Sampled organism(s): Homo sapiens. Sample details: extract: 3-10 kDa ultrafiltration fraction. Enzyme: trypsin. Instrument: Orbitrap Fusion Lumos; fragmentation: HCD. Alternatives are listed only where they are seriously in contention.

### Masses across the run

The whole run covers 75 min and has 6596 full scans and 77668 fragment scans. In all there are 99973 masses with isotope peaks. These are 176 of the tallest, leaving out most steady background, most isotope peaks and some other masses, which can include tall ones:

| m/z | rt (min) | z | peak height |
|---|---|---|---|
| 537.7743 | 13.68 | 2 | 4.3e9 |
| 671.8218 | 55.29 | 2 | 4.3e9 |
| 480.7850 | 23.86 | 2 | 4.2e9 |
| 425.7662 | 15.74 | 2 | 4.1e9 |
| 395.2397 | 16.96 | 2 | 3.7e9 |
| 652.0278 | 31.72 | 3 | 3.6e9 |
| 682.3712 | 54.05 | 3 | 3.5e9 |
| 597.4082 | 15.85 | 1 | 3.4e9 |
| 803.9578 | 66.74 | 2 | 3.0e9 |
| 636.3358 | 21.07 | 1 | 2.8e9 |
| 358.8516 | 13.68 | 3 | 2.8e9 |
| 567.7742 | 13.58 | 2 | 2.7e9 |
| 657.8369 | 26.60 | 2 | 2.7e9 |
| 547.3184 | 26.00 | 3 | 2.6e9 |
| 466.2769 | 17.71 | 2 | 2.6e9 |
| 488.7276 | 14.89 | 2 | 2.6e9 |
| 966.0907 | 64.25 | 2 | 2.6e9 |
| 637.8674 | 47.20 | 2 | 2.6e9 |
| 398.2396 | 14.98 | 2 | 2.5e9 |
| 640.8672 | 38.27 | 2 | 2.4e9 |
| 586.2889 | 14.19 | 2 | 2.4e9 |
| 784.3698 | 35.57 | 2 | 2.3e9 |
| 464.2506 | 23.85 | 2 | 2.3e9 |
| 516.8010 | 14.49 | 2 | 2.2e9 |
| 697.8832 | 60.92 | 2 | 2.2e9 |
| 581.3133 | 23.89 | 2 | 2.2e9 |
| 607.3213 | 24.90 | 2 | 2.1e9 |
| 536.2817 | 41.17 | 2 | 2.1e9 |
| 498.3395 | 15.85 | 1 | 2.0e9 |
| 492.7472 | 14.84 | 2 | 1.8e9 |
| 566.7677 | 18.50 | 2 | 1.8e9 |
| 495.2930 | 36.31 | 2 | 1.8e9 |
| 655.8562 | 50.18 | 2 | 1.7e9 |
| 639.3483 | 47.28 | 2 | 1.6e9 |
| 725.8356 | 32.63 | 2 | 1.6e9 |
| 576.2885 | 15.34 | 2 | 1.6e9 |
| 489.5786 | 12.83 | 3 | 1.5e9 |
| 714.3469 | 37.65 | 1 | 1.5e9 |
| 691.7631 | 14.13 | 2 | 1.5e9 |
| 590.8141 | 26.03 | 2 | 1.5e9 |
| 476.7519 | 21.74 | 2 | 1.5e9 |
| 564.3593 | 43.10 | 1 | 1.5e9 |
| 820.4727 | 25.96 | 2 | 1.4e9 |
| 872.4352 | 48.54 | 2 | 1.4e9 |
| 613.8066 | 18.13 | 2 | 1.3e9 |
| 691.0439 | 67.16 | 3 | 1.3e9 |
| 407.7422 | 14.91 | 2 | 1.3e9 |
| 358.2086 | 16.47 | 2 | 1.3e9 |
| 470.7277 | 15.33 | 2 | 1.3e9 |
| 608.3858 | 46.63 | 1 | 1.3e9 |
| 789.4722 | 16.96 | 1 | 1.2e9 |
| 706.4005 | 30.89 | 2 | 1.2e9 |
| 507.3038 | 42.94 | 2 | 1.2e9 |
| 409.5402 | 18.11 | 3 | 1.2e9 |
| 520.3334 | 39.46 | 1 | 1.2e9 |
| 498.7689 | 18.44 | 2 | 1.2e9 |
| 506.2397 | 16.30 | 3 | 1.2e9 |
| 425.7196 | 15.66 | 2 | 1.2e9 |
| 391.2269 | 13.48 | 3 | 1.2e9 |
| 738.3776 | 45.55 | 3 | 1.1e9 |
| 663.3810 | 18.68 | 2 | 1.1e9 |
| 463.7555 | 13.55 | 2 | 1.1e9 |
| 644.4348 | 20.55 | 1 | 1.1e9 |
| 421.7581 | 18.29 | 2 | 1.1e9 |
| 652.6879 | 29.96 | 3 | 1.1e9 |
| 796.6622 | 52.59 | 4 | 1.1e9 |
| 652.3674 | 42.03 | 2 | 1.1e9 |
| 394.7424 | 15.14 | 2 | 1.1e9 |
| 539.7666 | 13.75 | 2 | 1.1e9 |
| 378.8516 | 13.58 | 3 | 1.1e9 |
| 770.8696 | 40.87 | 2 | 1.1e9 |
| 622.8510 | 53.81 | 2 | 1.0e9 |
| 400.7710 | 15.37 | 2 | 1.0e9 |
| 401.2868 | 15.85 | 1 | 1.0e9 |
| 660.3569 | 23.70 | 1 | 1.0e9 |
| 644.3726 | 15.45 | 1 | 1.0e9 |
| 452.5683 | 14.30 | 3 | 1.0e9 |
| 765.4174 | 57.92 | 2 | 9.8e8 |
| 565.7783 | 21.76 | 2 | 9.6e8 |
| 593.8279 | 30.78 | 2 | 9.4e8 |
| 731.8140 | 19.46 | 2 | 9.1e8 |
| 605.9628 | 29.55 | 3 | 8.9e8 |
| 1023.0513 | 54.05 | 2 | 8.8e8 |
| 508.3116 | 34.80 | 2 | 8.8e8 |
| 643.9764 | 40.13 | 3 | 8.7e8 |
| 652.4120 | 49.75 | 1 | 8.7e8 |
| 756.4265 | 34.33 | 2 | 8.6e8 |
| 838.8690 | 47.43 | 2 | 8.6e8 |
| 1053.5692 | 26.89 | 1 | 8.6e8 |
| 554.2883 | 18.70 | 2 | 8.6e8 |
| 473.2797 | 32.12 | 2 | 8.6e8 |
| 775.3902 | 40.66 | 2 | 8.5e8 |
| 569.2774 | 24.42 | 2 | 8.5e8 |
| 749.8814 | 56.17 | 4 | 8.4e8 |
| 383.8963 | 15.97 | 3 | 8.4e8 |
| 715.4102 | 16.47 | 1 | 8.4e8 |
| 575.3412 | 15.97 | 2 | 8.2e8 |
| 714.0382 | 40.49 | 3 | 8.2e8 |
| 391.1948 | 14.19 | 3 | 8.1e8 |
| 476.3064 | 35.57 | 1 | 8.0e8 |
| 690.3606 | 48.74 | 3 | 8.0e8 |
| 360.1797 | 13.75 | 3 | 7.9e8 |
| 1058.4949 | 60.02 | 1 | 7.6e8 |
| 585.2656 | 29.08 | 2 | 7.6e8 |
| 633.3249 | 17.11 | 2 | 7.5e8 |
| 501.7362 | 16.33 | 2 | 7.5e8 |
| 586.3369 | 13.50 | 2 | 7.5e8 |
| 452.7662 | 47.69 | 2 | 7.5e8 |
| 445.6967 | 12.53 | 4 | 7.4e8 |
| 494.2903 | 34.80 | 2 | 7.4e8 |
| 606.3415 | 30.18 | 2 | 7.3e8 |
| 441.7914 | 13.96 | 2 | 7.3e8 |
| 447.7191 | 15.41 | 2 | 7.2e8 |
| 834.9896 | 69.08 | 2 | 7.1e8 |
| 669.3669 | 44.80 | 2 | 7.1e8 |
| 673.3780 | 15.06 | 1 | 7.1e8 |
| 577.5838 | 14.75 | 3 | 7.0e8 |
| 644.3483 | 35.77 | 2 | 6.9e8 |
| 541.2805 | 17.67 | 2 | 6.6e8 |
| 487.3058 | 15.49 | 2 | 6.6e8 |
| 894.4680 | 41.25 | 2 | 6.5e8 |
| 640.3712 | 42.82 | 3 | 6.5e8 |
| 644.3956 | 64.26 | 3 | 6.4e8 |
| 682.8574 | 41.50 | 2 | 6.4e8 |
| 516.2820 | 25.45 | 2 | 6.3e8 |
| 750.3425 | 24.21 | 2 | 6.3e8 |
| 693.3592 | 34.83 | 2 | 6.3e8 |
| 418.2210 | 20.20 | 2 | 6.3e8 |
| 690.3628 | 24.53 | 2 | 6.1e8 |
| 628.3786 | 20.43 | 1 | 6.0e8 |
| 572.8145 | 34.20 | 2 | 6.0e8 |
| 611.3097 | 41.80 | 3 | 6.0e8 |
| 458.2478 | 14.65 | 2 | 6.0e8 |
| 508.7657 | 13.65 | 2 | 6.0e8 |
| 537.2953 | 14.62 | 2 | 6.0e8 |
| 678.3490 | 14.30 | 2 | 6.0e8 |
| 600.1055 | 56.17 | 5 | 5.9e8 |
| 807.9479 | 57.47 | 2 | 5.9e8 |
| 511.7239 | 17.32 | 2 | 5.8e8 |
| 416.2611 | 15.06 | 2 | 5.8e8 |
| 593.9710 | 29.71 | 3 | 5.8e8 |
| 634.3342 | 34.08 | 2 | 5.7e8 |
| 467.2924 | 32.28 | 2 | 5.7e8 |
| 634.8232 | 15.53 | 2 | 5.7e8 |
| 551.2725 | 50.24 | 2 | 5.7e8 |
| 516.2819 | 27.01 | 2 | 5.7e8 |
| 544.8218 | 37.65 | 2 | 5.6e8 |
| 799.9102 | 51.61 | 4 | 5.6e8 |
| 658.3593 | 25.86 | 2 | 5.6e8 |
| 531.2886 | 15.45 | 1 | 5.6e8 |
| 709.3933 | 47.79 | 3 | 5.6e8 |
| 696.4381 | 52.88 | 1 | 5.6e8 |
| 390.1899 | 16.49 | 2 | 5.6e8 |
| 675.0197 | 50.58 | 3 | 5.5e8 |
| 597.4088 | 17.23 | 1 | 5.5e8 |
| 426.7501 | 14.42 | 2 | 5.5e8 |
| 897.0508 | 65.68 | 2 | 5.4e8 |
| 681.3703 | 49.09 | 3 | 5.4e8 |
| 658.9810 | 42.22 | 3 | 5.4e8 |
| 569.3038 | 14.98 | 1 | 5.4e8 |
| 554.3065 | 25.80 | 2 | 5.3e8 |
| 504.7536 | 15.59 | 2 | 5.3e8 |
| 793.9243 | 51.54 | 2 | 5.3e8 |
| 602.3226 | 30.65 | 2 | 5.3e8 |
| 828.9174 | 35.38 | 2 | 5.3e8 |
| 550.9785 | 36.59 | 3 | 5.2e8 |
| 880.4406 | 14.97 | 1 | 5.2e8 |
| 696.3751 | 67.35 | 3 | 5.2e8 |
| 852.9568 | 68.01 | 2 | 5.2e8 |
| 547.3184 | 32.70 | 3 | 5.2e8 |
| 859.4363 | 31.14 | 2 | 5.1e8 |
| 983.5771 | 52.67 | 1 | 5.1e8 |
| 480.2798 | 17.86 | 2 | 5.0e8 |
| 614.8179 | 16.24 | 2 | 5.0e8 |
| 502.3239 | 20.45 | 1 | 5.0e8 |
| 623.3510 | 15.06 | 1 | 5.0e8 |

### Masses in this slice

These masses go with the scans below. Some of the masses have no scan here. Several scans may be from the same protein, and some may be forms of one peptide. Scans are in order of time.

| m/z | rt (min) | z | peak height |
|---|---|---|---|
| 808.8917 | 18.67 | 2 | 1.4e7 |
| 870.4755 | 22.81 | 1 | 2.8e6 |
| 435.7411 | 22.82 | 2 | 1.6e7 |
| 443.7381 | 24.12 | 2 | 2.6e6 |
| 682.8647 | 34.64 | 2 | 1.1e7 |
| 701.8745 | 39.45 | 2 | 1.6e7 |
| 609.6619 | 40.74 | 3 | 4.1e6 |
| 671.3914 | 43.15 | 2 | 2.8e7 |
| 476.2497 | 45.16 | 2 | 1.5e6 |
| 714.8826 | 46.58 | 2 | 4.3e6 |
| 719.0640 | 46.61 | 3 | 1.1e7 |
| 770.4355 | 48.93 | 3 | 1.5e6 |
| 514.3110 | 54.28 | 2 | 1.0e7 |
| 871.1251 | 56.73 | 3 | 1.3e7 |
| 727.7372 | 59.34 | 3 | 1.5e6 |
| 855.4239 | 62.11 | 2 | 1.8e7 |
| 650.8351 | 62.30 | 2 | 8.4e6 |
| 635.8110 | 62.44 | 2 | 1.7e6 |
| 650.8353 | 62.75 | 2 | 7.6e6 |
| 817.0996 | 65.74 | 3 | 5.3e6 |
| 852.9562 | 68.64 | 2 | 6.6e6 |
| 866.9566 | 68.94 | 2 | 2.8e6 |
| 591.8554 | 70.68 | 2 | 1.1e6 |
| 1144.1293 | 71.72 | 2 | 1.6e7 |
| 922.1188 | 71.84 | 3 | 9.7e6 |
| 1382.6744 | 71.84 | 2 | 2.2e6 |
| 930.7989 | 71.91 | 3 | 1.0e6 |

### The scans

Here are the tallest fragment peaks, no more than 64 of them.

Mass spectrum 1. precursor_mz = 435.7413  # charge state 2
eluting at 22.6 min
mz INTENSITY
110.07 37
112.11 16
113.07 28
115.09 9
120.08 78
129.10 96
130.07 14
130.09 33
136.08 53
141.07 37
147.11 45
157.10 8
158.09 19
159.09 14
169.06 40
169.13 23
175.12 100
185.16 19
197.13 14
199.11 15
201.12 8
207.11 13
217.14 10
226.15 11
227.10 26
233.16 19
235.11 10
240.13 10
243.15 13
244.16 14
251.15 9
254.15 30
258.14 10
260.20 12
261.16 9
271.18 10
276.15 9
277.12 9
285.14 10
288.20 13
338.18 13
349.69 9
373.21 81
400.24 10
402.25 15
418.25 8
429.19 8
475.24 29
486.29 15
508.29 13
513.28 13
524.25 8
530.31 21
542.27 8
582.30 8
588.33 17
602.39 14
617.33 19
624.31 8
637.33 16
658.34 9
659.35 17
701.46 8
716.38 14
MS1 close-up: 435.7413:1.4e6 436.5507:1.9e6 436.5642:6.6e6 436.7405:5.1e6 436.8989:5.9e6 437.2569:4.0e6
Interpretation: [Delta:H(2)C(2)]-GGIMLPEK [85%]; alternatively none of these [15%]
Protein: 10 kDa heat shock protein, mitochondrial (HSPE1, P61604)
Fragment ions:
| m/z | ion |
|---|---|
| 113.07 | a2 |
| 129.10 | y1-H2O |
| 130.09 | y1-NH3 |
| 141.07 | b2 |
| 147.11 | y1 |
| 226.15 | a3 |
| 254.15 | b3 |
| 258.14 | y2-H2O |
| 276.15 | y2 |
| 373.21 | y3 |
| 486.29 | y4 |
| 617.33 | y5 |

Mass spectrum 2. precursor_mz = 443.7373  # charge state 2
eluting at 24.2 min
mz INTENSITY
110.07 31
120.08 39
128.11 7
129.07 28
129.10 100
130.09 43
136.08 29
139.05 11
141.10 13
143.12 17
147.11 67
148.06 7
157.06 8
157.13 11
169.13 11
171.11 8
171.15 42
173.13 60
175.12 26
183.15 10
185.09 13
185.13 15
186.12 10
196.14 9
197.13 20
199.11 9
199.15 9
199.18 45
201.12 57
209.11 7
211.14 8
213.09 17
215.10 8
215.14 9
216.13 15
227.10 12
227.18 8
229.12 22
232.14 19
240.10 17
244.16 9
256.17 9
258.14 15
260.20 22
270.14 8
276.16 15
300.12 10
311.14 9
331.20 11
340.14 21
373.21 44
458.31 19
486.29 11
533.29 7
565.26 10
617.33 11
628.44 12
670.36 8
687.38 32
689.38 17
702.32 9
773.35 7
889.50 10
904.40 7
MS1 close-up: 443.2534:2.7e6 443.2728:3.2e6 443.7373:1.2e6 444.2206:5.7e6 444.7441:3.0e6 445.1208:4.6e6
Compared with scan 1, the neutral mass is about 15.99 Da heavier. Recurring here: scan 1's y1, y2, y3, y4 and y5. Shifted by that mass: that scan's b2 to 157.06, b3 to 270.14.
Interpretation: [Acetyl]-GGIMLPEK [85%]; alternatively none of these [15%]
Protein: 10 kDa heat shock protein, mitochondrial (HSPE1, P61604)
Fragment ions:
| m/z | ion |
|---|---|
| 129.07 | a2 |
| 129.10 | y1-H2O |
| 130.09 | y1-NH3 |
| 139.05 | b2-H2O |
| 147.11 | y1 |
| 157.06 | b2 |
| 258.14 | y2-H2O |
| 270.14 | b3 |
| 276.16 | y2 |
| 373.21 | y3 |
| 486.29 | y4 |
| 617.33 | y5 |

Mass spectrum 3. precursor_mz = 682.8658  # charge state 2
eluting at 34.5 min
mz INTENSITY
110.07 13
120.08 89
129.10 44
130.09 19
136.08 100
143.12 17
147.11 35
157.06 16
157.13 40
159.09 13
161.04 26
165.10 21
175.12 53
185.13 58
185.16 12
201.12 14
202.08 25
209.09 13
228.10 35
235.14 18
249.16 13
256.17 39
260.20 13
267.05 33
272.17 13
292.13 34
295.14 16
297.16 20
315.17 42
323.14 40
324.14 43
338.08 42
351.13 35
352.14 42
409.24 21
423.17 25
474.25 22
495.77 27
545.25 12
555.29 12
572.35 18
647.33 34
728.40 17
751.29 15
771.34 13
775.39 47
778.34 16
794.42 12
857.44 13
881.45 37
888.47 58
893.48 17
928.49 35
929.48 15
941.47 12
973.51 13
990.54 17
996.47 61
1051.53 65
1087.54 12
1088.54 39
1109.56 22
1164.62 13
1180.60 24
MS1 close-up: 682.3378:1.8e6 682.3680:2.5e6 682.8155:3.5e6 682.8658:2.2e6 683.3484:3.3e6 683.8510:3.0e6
Interpretation: IAAIDSLNQYTR [99%]
Protein: Kynurenine--oxoglutarate transaminase 3 (KYAT3, Q6YP21)
Fragment ions:
| m/z | ion |
|---|---|
| 136.08 | imm Y |
| 157.13 | a2 |
| 175.12 | y1 |
| 185.13 | b2 |
| 256.17 | b3 |
| 297.16 | internal SLN-H2O |
| 315.17 | internal SLN |
| 555.29 | y9²⁺ |
| 794.42 | y6 |
| 881.45 | y7 |
| 996.47 | y8 |
| 1109.56 | y9 |
| 1180.60 | y10 |

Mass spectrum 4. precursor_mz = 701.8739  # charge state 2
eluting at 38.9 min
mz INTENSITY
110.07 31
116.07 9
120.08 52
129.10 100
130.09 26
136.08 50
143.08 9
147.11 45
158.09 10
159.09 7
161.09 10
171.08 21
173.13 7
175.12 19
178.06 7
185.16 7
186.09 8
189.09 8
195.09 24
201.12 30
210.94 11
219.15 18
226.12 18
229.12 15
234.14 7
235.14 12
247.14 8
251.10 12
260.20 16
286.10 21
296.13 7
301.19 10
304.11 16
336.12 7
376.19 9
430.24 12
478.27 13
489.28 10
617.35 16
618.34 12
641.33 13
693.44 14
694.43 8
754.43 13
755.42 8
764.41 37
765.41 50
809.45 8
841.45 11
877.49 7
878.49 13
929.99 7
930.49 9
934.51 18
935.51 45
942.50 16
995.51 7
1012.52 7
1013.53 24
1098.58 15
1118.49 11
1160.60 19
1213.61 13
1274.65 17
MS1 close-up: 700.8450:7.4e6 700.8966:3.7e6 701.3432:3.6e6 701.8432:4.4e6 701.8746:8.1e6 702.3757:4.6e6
Interpretation: KNFATSLYSMIK [99%]
Protein: Annexin A5 (ANXA5, P08758)
Fragment ions:
| m/z | ion |
|---|---|
| 120.08 | imm F |
| 129.10 | y1-H2O |
| 130.09 | y1-NH3 |
| 136.08 | imm Y |
| 147.11 | y1 |
| 226.12 | b2-NH3 |
| 260.20 | y2 |
| 478.27 | y4 |
| 641.33 | y5 |
| 841.45 | y7 |
| 942.50 | y8 |
| 1012.52 | b9 |
| 1013.53 | y9 |
| 1160.60 | y10 |
| 1274.65 | y11 |
Further peaks fit a co-eluting peptide: STDYGIFQINSR [z=2] - y1 175.12, b2 189.09, b3 304.11, y3 376.19, y4 489.28, y6 764.41, y7 877.49, y8 934.51

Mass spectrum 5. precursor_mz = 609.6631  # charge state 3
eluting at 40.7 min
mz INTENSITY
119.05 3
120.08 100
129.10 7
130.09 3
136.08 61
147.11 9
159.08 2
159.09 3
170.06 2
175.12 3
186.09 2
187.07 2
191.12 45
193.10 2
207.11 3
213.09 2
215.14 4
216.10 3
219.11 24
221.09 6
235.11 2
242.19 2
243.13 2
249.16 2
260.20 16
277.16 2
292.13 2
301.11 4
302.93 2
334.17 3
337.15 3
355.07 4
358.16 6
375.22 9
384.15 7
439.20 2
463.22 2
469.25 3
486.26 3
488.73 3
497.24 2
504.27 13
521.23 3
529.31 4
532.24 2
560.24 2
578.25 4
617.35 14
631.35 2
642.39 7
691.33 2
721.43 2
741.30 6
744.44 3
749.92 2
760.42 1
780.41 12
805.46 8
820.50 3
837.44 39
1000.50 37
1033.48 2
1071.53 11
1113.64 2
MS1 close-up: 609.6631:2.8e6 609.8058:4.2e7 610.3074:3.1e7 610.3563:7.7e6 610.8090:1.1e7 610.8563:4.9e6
Interpretation: [Acetyl]-ASQSQGIQQLLQAEKR [75%]; alternatively AGFIQDTSLILYEEVK with an M+1 precursor [10%]; alternatively none of these [15%]
More than one peptide fits the precursor and some of the fragments.
Protein: V-type proton ATPase subunit G 1 (ATP6V1G1, O75348) (or a close relative), if the peptide is right
Fragment ions under the best match:
| m/z | ion |
|---|---|
| 175.12 | y1 |
| 631.35 | y5 |
| 744.44 | y6 |
| 749.92 | y13²⁺ |
| 1113.64 | y9 |
Further peaks fit a co-eluting peptide: FAYGYIEDLK [z=2] - y1 147.11, b2 219.11, y2 260.20, y3 375.22, b4 439.20, y4 504.27, y5 617.35, y6 780.41, y7 837.44, y8 1000.50, y9 1071.53

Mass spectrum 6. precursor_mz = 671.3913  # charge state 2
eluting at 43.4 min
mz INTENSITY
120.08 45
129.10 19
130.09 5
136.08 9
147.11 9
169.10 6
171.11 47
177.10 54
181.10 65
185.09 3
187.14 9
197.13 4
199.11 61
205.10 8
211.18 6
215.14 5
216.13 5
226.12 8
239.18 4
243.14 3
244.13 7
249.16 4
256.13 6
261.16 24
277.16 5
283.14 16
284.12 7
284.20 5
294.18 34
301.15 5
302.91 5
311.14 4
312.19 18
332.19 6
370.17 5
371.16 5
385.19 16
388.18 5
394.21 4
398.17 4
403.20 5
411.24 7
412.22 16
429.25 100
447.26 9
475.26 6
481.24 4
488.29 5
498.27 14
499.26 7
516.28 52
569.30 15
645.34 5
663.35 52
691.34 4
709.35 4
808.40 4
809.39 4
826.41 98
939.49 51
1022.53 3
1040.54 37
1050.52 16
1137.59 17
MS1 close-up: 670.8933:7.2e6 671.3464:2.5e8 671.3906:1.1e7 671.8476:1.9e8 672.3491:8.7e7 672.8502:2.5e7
Interpretation: no reliable match

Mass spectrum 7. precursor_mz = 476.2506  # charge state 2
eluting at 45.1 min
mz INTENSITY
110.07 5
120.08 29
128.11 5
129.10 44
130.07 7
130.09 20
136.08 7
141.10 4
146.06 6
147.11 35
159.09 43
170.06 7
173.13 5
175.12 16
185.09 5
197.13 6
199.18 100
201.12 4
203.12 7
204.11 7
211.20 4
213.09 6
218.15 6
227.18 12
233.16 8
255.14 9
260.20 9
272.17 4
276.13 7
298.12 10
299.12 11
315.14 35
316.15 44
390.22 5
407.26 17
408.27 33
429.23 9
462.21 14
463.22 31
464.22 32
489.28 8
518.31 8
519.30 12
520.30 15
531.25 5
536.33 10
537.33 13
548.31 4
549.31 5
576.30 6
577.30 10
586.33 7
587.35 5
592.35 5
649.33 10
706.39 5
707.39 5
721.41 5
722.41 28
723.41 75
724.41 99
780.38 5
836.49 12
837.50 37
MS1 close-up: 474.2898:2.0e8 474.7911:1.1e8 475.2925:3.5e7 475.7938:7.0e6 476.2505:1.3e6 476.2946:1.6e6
Interpretation: [Delta:H(2)C(2)]-EGFNFLAK [35%]; alternatively none of these [65%]
Protein: Ubiquitin-like modifier-activating enzyme ATG7 (ATG7, O95352), if the peptide is right
Fragment ions:
| m/z | ion |
|---|---|
| 120.08 | imm F |
| 129.10 | y1-H2O |
| 130.09 | y1-NH3 |
| 147.11 | y1 |
| 185.09 | a2 |
| 201.12 | y2-NH3 |
| 213.09 | b2 |
| 218.15 | y2 |
| 592.35 | y5 |

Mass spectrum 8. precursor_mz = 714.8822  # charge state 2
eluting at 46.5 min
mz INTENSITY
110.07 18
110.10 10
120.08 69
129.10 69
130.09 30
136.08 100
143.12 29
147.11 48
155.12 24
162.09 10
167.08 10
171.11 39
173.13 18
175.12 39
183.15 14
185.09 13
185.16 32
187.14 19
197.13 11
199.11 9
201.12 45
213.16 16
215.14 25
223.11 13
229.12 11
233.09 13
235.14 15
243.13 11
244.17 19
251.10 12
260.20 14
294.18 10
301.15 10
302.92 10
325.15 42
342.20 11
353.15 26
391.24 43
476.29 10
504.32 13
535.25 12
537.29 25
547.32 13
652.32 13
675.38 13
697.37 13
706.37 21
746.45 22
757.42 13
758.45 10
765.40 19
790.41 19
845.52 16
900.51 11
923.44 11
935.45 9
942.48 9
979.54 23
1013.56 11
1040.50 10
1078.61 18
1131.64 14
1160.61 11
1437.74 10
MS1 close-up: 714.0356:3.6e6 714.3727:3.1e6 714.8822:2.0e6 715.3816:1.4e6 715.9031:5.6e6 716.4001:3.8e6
Relative to scan 4, this peptide measures about 26.02 Da heavier. Shared peaks include scan 4's y1, y2, y8 and y10.
Interpretation: [Delta:H(2)C(2)]-KNFATSLYSMIK [50%]; alternatively none of these [50%]
Protein: Annexin A5 (ANXA5, P08758), if the peptide is right
Fragment ions:
| m/z | ion |
|---|---|
| 120.08 | imm F |
| 129.10 | y1-H2O |
| 130.09 | y1-NH3 |
| 136.08 | imm Y |
| 147.11 | y1 |
| 155.12 | b1 |
| 260.20 | y2 |
| 391.24 | y3 |
| 706.37 | precursor-NH3²⁺ |
| 942.48 | y8 |
| 1160.61 | y10 |

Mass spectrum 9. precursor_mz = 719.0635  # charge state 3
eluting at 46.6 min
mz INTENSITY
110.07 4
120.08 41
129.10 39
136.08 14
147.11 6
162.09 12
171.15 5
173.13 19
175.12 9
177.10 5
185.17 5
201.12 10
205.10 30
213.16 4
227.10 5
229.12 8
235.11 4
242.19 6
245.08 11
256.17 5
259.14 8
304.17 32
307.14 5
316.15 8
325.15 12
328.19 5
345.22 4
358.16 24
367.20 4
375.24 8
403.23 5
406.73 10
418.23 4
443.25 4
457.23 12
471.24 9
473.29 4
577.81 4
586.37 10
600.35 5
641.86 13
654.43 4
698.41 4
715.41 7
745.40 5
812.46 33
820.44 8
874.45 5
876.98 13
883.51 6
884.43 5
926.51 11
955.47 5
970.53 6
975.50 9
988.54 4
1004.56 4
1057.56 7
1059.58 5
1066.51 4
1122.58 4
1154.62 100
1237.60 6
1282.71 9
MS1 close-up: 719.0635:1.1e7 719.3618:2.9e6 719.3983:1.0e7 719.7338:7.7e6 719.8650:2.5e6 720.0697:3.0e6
Interpretation: FGVVLDEIKPSSAPELQAVR [99%]
Protein: Coatomer subunit epsilon (COPE, O14579)
Fragment ions:
| m/z | ion |
|---|---|
| 120.08 | imm F |
| 175.12 | y1 |
| 177.10 | a2 |
| 185.17 | internal VL-CO |
| 201.12 | internal LD-CO |
| 205.10 | b2 |
| 213.16 | internal VL |
| 227.10 | internal PE |
| 229.12 | internal LD |
| 242.19 | internal IK |
| 245.08 | internal DE |
| 256.17 | internal GVV |
| 304.17 | b3 |
| 328.19 | internal VLD |
| 345.22 | y3 |
| 358.16 | internal LDE |
| 375.24 | a4 |
| 403.23 | b4 |
| 406.73 | y7²⁺ |
| 457.23 | internal VLDE |
| 471.24 | internal LDEI |
| 473.29 | y4 |
| 577.81 | y11²⁺ |
| 586.37 | y5 |
| 641.86 | y12²⁺ |
| 698.41 | y13²⁺ |
| 715.41 | y6 |
| 812.46 | y7 |
| 820.44 | y15²⁺ |
| 876.98 | y16²⁺ |
| 926.51 | y17²⁺ |
| 970.53 | y9 |
| 1004.56 | y19²⁺ |
| 1057.56 | y10 |
| 1154.62 | y11 |
| 1282.71 | y12 |

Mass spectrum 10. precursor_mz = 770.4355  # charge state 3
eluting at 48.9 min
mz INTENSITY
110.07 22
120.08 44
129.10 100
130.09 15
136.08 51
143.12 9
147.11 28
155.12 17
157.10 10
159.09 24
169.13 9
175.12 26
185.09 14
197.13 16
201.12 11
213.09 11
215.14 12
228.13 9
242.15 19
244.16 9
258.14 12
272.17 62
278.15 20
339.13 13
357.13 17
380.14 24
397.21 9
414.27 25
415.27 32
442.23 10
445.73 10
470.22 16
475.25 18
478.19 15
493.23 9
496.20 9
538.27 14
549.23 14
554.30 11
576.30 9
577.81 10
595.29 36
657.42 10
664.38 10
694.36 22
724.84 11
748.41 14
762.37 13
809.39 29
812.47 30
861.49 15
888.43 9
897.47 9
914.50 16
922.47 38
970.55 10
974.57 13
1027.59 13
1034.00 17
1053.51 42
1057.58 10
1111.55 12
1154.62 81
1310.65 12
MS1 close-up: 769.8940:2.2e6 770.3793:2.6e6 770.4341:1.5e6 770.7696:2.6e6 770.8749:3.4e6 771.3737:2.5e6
Interpretation: no reliable match

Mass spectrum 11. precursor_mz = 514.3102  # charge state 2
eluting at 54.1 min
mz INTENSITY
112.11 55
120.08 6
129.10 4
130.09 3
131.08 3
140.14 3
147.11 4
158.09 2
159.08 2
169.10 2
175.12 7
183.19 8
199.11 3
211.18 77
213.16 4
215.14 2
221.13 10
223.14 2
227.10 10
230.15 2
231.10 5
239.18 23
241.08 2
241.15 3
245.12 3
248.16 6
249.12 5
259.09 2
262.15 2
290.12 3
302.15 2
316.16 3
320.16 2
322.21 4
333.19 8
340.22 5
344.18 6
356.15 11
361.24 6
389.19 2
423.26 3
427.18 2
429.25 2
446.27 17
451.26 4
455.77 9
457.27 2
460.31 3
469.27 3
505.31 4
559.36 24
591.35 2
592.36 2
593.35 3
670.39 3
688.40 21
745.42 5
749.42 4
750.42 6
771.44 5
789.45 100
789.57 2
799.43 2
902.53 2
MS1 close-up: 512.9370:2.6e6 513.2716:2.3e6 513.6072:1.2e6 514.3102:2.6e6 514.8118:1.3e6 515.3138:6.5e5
Interpretation: [Delta:H(2)C(2)]-VLTEIIASR [85%]; alternatively none of these [15%]
Protein: Annexin A5 (ANXA5, P08758)
Fragment ions:
| m/z | ion |
|---|---|
| 131.08 | internal AS-CO |
| 158.09 | y1-NH3 |
| 159.08 | internal AS |
| 175.12 | y1 |
| 211.18 | a2 |
| 215.14 | internal LT |
| 231.10 | internal TE |
| 239.18 | b2 |
| 245.12 | y2-NH3 |
| 262.15 | y2 |
| 316.16 | y3-NH3 |
| 322.21 | b3-H2O |
| 333.19 | y3 |
| 340.22 | b3 |
| 344.18 | internal LTE |
| 429.25 | y4-NH3 |
| 446.27 | y4 |
| 451.26 | b4-H2O |
| 457.27 | internal LTEI |
| 505.31 | precursor-H2O²⁺ |
| 559.36 | y5 |
| 670.39 | y6-H2O |
| 688.40 | y6 |
| 771.44 | y7-H2O |
| 789.45 | y7 |
| 902.53 | y8 |

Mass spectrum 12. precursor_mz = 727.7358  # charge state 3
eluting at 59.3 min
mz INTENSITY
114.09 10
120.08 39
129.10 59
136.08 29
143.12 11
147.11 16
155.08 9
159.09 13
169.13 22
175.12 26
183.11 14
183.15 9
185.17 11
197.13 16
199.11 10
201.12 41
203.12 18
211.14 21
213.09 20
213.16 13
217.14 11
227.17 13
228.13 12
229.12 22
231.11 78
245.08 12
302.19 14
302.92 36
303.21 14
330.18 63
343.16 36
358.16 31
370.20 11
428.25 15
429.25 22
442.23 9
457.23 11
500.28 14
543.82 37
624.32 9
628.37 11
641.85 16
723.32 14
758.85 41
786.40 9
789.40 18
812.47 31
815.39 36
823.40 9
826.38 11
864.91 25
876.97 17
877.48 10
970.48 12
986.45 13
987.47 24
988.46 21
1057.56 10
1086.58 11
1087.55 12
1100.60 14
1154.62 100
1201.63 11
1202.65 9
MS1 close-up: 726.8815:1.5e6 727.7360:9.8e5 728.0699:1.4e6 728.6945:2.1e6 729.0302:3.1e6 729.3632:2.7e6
Interpretation: [Delta:H(2)C(2)]-FGVVLDEIKPSSAPELQAVR [40%]; alternatively none of these [60%]
Protein: Coatomer subunit epsilon (COPE, O14579), if the peptide is right
Fragment ions:
| m/z | ion |
|---|---|
| 120.08 | imm F |
| 175.12 | y1 |
| 203.12 | a2 |
| 231.11 | b2 |
| 302.19 | a3 |
| 330.18 | b3 |
| 343.16 | internal PSSA |
| 358.16 | internal LDE |
| 429.25 | b4 |
| 442.23 | internal ELQA |
| 457.23 | internal VLDE |
| 641.85 | y12²⁺ |
| 786.40 | b7 |
| 812.47 | y7 |
| 876.97 | y16²⁺ |
| 1057.56 | y10 |
| 1154.62 | y11 |

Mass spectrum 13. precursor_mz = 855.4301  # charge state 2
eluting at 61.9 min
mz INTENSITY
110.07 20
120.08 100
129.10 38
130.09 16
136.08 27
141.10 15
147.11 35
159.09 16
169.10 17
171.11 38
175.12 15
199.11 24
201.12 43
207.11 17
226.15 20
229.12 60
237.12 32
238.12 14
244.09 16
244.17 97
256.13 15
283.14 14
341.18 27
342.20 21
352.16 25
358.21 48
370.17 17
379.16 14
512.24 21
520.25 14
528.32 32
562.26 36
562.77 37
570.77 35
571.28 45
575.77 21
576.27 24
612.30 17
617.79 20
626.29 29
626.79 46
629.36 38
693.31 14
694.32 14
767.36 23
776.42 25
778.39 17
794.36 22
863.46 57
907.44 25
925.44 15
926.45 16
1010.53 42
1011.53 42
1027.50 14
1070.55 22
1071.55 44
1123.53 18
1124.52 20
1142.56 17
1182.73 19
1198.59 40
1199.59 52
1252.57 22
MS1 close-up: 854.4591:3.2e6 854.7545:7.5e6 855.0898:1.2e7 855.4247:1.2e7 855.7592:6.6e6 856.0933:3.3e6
Interpretation: [Delta:H(2)C(2)]-AANSLEAFIFETQDK [65%]; alternatively none of these [35%]
Protein: Hypoxia up-regulated protein 1 (HYOU1, Q9Y4L1), if the peptide is right
Fragment ions:
| m/z | ion |
|---|---|
| 120.08 | imm F |
| 129.10 | y1-H2O |
| 130.09 | y1-NH3 |
| 141.10 | a2 |
| 147.11 | y1 |
| 169.10 | b2 |
| 283.14 | b3 |
| 352.16 | b4-H2O |
| 370.17 | b4 |
| 612.30 | b6 |
| 767.36 | y6 |
| 926.45 | b9-NH3 |
| 1027.50 | y8 |

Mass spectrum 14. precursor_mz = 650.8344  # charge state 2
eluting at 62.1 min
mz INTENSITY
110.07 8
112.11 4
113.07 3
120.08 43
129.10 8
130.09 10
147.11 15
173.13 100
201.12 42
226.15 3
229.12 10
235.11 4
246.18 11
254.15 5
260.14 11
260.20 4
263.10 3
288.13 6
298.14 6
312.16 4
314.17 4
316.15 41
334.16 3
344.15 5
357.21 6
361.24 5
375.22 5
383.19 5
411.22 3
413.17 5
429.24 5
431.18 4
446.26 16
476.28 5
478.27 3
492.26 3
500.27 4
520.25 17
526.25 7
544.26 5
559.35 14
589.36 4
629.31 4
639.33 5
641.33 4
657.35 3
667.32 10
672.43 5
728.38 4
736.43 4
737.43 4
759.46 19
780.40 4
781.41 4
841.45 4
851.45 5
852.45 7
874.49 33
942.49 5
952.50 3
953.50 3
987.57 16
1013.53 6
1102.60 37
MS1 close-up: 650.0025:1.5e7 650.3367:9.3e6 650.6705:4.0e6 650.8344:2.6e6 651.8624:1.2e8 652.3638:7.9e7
Relative to scan 4, the neutral mass is about 102.08 Da lighter. Recurring here: scan 4's y1, y2, y4, y5, y7, y8 and y9.
Interpretation: [Delta:H(2)C(2)]-NFATSLYSMIK [75%]; alternatively none of these [25%]
Protein: Annexin A5 (ANXA5, P08758), if the peptide is right
Fragment ions:
| m/z | ion |
|---|---|
| 113.07 | a1 |
| 120.08 | imm F |
| 129.10 | y1-H2O |
| 130.09 | y1-NH3 |
| 147.11 | y1 |
| 260.14 | a2 |
| 260.20 | y2 |
| 288.13 | b2 |
| 478.27 | y4 |
| 641.33 | y5 |
| 841.45 | y7 |
| 942.49 | y8 |
| 1013.53 | y9 |

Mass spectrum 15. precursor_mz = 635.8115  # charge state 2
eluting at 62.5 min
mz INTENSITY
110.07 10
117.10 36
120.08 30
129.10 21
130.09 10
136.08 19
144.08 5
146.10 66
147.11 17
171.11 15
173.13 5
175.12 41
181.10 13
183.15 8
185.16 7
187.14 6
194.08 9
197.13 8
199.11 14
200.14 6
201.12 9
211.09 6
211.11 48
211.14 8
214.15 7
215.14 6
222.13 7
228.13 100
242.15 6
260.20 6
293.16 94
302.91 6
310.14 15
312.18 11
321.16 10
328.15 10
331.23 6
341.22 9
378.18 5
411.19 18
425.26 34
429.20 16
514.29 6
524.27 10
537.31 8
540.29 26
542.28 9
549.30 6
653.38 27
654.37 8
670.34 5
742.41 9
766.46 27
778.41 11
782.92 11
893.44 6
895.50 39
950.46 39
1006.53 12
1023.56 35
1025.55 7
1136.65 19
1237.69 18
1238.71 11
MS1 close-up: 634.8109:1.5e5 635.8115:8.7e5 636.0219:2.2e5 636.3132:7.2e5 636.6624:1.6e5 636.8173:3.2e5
Interpretation: [Delta:H(2)C(2)]-FFGDSAASMAIK [70%]; alternatively none of these [30%]
Protein: Hypoxia up-regulated protein 1 (HYOU1, Q9Y4L1), if the peptide is right
Fragment ions:
| m/z | ion |
|---|---|
| 120.08 | imm F |
| 129.10 | y1-H2O |
| 130.09 | y1-NH3 |
| 146.10 | a1 |
| 147.11 | y1 |
| 260.20 | y2 |
| 293.16 | a2 |
| 321.16 | b2 |
| 331.23 | y3 |
| 378.18 | b3 |
| 549.30 | y5 |
| 778.41 | y8 |
| 893.44 | y9 |
| 950.46 | y10 |

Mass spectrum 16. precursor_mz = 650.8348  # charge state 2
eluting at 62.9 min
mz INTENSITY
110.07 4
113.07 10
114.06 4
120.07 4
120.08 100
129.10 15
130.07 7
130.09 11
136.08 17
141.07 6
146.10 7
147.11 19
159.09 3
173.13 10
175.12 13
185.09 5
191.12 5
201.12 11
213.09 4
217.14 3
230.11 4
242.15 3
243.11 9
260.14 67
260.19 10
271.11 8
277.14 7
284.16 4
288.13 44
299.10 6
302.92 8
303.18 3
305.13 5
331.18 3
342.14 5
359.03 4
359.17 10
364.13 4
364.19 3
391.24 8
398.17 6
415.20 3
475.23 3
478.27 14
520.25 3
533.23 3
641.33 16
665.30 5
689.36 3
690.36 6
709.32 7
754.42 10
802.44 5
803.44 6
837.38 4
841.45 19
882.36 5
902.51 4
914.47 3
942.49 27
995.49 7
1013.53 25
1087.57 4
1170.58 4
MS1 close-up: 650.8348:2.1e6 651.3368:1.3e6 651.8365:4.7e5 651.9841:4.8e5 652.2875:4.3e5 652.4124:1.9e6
Relative to scan 4, the neutral mass is about 102.08 Da lighter. Recurring here: scan 4's y1, y2, y4, y5, y7, y8 and y9.
Interpretation: [Delta:H(2)C(2)]-NFATSLYSMIK [75%]; alternatively none of these [25%]
Protein: Annexin A5 (ANXA5, P08758), if the peptide is right
Fragment ions:
| m/z | ion |
|---|---|
| 113.07 | a1 |
| 120.08 | imm F |
| 129.10 | y1-H2O |
| 130.09 | y1-NH3 |
| 136.08 | imm Y |
| 141.07 | b1 |
| 147.11 | y1 |
| 173.13 | internal SL-CO |
| 201.12 | internal SL |
| 260.14 | a2 |
| 260.19 | y2 |
| 271.11 | b2-NH3 |
| 288.13 | b2 |
| 331.18 | a3 |
| 342.14 | b3-NH3 |
| 359.17 | b3 |
| 364.19 | internal SLY |
| 391.24 | y3 |
| 478.27 | y4 |
| 641.33 | y5 |
| 754.42 | y6 |
| 841.45 | y7 |
| 942.49 | y8 |
| 1013.53 | y9 |

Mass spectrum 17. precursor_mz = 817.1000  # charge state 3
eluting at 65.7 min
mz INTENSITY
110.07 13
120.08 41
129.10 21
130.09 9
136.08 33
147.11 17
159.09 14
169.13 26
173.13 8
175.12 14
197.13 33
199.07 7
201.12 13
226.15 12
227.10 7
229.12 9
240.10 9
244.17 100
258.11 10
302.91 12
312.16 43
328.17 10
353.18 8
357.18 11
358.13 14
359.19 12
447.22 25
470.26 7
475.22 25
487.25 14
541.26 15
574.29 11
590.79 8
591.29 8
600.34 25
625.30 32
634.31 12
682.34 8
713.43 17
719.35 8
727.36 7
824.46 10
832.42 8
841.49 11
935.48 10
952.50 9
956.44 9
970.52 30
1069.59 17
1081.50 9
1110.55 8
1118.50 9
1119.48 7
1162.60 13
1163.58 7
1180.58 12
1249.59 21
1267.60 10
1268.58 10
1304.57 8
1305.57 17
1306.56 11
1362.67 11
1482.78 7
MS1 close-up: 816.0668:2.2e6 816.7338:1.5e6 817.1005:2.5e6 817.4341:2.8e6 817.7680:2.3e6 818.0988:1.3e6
Interpretation: [Delta:H(2)C(2)]-IGDYVQQHGGVSLVEQLLQDPK [85%]; alternatively none of these [15%]
Protein: Histidine--tRNA ligase, cytoplasmic (HARS1, P12081)
Fragment ions:
| m/z | ion |
|---|---|
| 110.07 | imm H |
| 129.10 | y1-H2O |
| 130.09 | y1-NH3 |
| 136.08 | imm Y |
| 147.11 | y1 |
| 169.13 | a2 |
| 173.13 | internal SL-CO |
| 197.13 | b2 |
| 201.12 | internal SL |
| 226.15 | y2-H2O |
| 229.12 | internal VE |
| 240.10 | internal EQ-H2O |
| 244.17 | y2 |
| 258.11 | internal EQ |
| 312.16 | b3 |
| 357.18 | internal VEQ |
| 359.19 | y3 |
| 447.22 | a4 |
| 470.26 | internal LVEQ |
| 475.22 | b4 |
| 487.25 | y4 |
| 541.26 | b10²⁺ |
| 574.29 | b5 |
| 590.79 | b11²⁺ |
| 591.29 | b11²⁺+i |
| 600.34 | y5 |
| 625.30 | b12-H2O²⁺ |
| 634.31 | b12²⁺ |
| 682.34 | b13-NH3²⁺ |
| 713.43 | y6 |
| 824.46 | y7-NH3 |
| 952.50 | y8-H2O |
| 970.52 | y8 |
| 1069.59 | y9 |
| 1081.50 | b10 |
| 1180.58 | b11 |
| 1249.59 | b12-H2O |
| 1267.60 | b12 |
| 1362.67 | b13-H2O |

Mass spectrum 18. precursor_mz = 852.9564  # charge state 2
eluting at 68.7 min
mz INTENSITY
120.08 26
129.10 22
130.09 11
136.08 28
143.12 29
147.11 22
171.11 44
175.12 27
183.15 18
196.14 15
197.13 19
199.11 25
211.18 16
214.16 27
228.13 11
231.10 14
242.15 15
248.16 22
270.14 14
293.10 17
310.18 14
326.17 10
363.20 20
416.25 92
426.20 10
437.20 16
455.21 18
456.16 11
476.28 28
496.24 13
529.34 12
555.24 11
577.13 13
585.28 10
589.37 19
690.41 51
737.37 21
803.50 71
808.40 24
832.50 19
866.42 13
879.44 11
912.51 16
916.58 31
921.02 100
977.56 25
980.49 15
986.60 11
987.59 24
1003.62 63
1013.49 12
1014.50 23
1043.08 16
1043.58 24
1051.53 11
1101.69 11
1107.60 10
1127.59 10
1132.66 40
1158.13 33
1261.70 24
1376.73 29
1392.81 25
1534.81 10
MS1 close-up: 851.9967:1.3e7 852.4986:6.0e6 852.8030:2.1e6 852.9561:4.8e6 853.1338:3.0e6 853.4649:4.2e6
Interpretation: GLGTDEESILTLLTSR [99%]
Protein: Annexin A5 (ANXA5, P08758)
Fragment ions:
| m/z | ion |
|---|---|
| 143.12 | a2 |
| 171.11 | b2 |
| 175.12 | y1 |
| 228.13 | b3 |
| 363.20 | y3 |
| 426.20 | b5-H2O |
| 476.28 | y4 |
| 555.24 | b6-H2O |
| 589.37 | y5 |
| 690.41 | y6 |
| 803.50 | y7 |
| 916.58 | y8 |
| 1003.62 | y9 |
| 1132.66 | y10 |
| 1261.70 | y11 |
| 1376.73 | y12 |
| 1534.81 | y14 |

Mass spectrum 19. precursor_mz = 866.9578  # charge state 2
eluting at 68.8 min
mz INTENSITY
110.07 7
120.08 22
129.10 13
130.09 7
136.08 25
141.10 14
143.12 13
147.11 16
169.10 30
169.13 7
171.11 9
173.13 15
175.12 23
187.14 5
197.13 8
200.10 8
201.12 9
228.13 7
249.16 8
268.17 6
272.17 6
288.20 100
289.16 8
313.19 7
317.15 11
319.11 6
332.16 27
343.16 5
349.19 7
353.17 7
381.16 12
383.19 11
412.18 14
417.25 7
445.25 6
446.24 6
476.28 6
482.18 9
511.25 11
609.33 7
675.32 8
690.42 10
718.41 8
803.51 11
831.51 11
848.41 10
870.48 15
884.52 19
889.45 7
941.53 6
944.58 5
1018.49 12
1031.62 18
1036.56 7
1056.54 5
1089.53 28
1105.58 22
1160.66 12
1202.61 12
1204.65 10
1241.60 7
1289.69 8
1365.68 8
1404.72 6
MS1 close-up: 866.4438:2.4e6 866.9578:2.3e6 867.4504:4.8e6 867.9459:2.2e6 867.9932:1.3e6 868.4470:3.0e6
Relative to scan 18, the neutral mass is about 28.00 Da heavier. The peaks in common include that scan's b2, b3, y1 and y4. Moved by the same mass: that scan's y6 to 718.41, y7 to 831.51, y8 to 944.58, y9 to 1031.62, y10 to 1160.66.
Interpretation: GLGTDEESILT[Formyl]LLTSR [65%]; alternatively GLGTDEES[Formyl]ILTLLTSR [15%]; alternatively GLGTDEESILTLLTS[Formyl]R [5%]; alternatively none of these [15%]
The doubt is over which residue is modified.
Protein: Annexin A5 (ANXA5, P08758), if the peptide is right
Fragment ions under the best match:
| m/z | ion |
|---|---|
| 143.12 | a2 |
| 171.11 | b2 |
| 175.12 | y1 |
| 228.13 | b3 |
| 476.28 | y4 |
| 718.41 | y6 |
| 831.51 | y7 |
| 944.58 | y8 |
| 1031.62 | y9 |
| 1160.66 | y10 |
| 1289.69 | y11 |
| 1404.72 | y12 |

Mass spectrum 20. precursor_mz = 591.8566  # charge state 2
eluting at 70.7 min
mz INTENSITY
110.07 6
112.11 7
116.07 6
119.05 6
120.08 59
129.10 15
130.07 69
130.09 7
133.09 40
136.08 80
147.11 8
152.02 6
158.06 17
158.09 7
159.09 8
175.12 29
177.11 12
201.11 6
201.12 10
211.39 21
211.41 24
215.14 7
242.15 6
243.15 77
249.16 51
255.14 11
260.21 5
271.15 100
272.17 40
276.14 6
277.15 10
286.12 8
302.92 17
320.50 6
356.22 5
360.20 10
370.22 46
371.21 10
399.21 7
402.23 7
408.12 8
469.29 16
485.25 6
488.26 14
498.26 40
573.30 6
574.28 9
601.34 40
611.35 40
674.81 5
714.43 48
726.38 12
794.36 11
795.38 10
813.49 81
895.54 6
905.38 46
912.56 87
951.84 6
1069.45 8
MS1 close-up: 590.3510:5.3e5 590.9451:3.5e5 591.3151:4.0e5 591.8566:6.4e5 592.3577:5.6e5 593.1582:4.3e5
Interpretation: [Delta:H(2)C(2)]-MLVVLLQANR [90%]
Protein: Annexin A5 (ANXA5, P08758)
Fragment ions:
| m/z | ion |
|---|---|
| 130.07 | a1 |
| 158.06 | b1 |
| 158.09 | y1-NH3 |
| 175.12 | y1 |
| 242.15 | internal LQ |
| 243.15 | a2 |
| 271.15 | b2 |
| 360.20 | y3 |
| 370.22 | b3 |
| 469.29 | b4 |
| 488.26 | y4 |
| 601.34 | y5 |
| 714.43 | y6 |
| 813.49 | y7 |
| 895.54 | y8-NH3 |
| 912.56 | y8 |

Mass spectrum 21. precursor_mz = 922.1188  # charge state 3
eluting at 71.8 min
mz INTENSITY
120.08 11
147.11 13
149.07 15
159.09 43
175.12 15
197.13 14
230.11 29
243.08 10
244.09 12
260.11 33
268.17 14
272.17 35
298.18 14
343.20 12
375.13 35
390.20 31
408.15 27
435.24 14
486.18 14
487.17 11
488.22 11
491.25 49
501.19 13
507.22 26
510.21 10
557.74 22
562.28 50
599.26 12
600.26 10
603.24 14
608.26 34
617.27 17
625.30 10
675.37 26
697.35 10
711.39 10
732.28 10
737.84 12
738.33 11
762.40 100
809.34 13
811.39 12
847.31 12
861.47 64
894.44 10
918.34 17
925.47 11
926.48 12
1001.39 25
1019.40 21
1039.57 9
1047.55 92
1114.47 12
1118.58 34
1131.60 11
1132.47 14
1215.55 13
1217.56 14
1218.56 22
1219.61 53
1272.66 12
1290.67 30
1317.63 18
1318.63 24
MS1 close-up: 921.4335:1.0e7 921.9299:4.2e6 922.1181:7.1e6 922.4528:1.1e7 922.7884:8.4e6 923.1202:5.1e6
Interpretation: MQDLDEDATLTQLATAWVSLATGGEK [99%]
Protein: Coatomer subunit epsilon (COPE, O14579)
Fragment ions:
| m/z | ion |
|---|---|
| 147.11 | y1 |
| 159.09 | imm W |
| 230.11 | internal TQ |
| 243.08 | b2-NH3 |
| 244.09 | internal QD |
| 260.11 | b2 |
| 343.20 | internal LTQ |
| 375.13 | b3 |
| 390.20 | y4 |
| 488.22 | b4 |
| 491.25 | y5 |
| 562.28 | y6 |
| 603.24 | b5 |
| 675.37 | y7 |
| 732.28 | b6 |
| 762.40 | y8 |
| 847.31 | b7 |
| 861.47 | y9 |
| 918.34 | b8 |
| 1001.39 | b9-H2O |
| 1019.40 | b9 |
| 1047.55 | y10 |
| 1114.47 | b10-H2O |
| 1118.58 | y11 |
| 1132.47 | b10 |
| 1219.61 | y12 |
| 1272.66 | y13-H2O |
| 1290.67 | y13 |

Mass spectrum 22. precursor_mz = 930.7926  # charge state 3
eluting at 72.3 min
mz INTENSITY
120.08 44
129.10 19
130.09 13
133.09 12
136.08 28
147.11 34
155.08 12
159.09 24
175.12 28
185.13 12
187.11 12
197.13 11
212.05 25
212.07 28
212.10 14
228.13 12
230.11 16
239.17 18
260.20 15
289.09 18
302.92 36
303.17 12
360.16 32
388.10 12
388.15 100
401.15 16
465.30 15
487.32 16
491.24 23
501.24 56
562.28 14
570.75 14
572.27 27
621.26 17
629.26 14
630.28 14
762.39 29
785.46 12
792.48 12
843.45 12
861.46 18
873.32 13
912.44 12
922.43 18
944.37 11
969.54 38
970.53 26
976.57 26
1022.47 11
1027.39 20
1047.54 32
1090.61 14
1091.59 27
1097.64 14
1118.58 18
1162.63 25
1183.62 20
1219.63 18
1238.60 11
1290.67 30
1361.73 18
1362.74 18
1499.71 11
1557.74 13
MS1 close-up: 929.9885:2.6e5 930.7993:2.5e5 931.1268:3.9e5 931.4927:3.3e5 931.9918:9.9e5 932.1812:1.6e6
Against scan 21, this peptide measures about 26.02 Da heavier. Recurring here: that scan's y5, y6, y8, y9, y10, y11, y12 and y13. Shifted by that mass: scan 21's b3 to 401.15, b5 to 629.26, b7 to 873.32, b8 to 944.37.
Interpretation: [Delta:H(2)C(2)]-MQDLDEDATLTQLATAWVSLATGGEK [85%]; alternatively none of these [15%]
Protein: Coatomer subunit epsilon (COPE, O14579)
Fragment ions:
| m/z | ion |
|---|---|
| 129.10 | y1-H2O |
| 130.09 | y1-NH3 |
| 147.11 | y1 |
| 159.09 | imm W |
| 212.10 | internal ATG-H2O |
| 230.11 | internal ATG |
| 401.15 | b3 |
| 491.24 | y5 |
| 562.28 | y6 |
| 629.26 | b5 |
| 762.39 | y8 |
| 843.45 | y9-H2O |
| 861.46 | y9 |
| 873.32 | b7 |
| 944.37 | b8 |
| 1027.39 | b9-H2O |
| 1047.54 | y10 |
| 1118.58 | y11 |
| 1219.63 | y12 |
| 1290.67 | y13 |

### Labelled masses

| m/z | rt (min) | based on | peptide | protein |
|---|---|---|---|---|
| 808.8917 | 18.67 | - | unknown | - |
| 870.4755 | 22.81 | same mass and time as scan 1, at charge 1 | [Delta:H(2)C(2)]-GGIMLPEK | HSPE1 |
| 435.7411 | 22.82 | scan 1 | [Delta:H(2)C(2)]-GGIMLPEK | HSPE1 |
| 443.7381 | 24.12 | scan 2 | [Acetyl]-GGIMLPEK | HSPE1 |
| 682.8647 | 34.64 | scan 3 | IAAIDSLNQYTR | KYAT3 |
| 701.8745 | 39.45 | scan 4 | KNFATSLYSMIK | ANXA5 |
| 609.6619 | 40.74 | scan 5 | [Acetyl]-ASQSQGIQQLLQAEKR (uncertain) | ATP6V1G1 (or a close relative), if the peptide is right |
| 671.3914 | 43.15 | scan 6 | unknown | - |
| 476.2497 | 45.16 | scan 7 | [Delta:H(2)C(2)]-EGFNFLAK (only a guess) | ATG7, if the peptide is right |
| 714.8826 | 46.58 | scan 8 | [Delta:H(2)C(2)]-KNFATSLYSMIK (uncertain) | ANXA5, if the peptide is right |
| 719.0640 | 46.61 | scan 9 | FGVVLDEIKPSSAPELQAVR | COPE |
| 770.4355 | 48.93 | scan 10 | unknown | - |
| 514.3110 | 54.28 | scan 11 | [Delta:H(2)C(2)]-VLTEIIASR | ANXA5 |
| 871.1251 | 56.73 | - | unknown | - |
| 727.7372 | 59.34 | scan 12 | [Delta:H(2)C(2)]-FGVVLDEIKPSSAPELQAVR (only a guess) | COPE, if the peptide is right |
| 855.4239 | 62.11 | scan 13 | [Delta:H(2)C(2)]-AANSLEAFIFETQDK (uncertain) | HYOU1, if the peptide is right |
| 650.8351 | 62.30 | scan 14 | [Delta:H(2)C(2)]-NFATSLYSMIK (uncertain) | ANXA5, if the peptide is right |
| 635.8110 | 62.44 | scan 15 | [Delta:H(2)C(2)]-FFGDSAASMAIK (uncertain) | HYOU1, if the peptide is right |
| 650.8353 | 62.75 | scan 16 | [Delta:H(2)C(2)]-NFATSLYSMIK (uncertain) | ANXA5, if the peptide is right |
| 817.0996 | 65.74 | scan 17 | [Delta:H(2)C(2)]-IGDYVQQHGGVSLVEQLLQDPK | HARS1 |
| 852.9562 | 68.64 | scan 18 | GLGTDEESILTLLTSR | ANXA5 |
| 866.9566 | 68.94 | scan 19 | GLGTDEESILT[Formyl]LLTSR (uncertain) | ANXA5, if the peptide is right |
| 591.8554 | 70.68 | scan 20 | [Delta:H(2)C(2)]-MLVVLLQANR | ANXA5 |
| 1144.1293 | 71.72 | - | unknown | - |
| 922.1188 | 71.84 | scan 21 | MQDLDEDATLTQLATAWVSLATGGEK | COPE |
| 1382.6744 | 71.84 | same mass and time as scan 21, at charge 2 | MQDLDEDATLTQLATAWVSLATGGEK | COPE |
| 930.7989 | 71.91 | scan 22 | [Delta:H(2)C(2)]-MQDLDEDATLTQLATAWVSLATGGEK | COPE |

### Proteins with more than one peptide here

- Scans 4, 11, 18 and 20: 4 peptides of Annexin A5 (ANXA5, P08758). These scans cover residues 30-45, 109-117, 152-161 and 290-301 of its 320 residues. Scans 8, 14, 16 and 19 may belong here too.
- Scans 9, 21 and 22: 2 peptides of Coatomer subunit epsilon (COPE, O14579). These scans cover residues 66-85 and 172-197 of its 308 residues. Scan 12 may belong here too.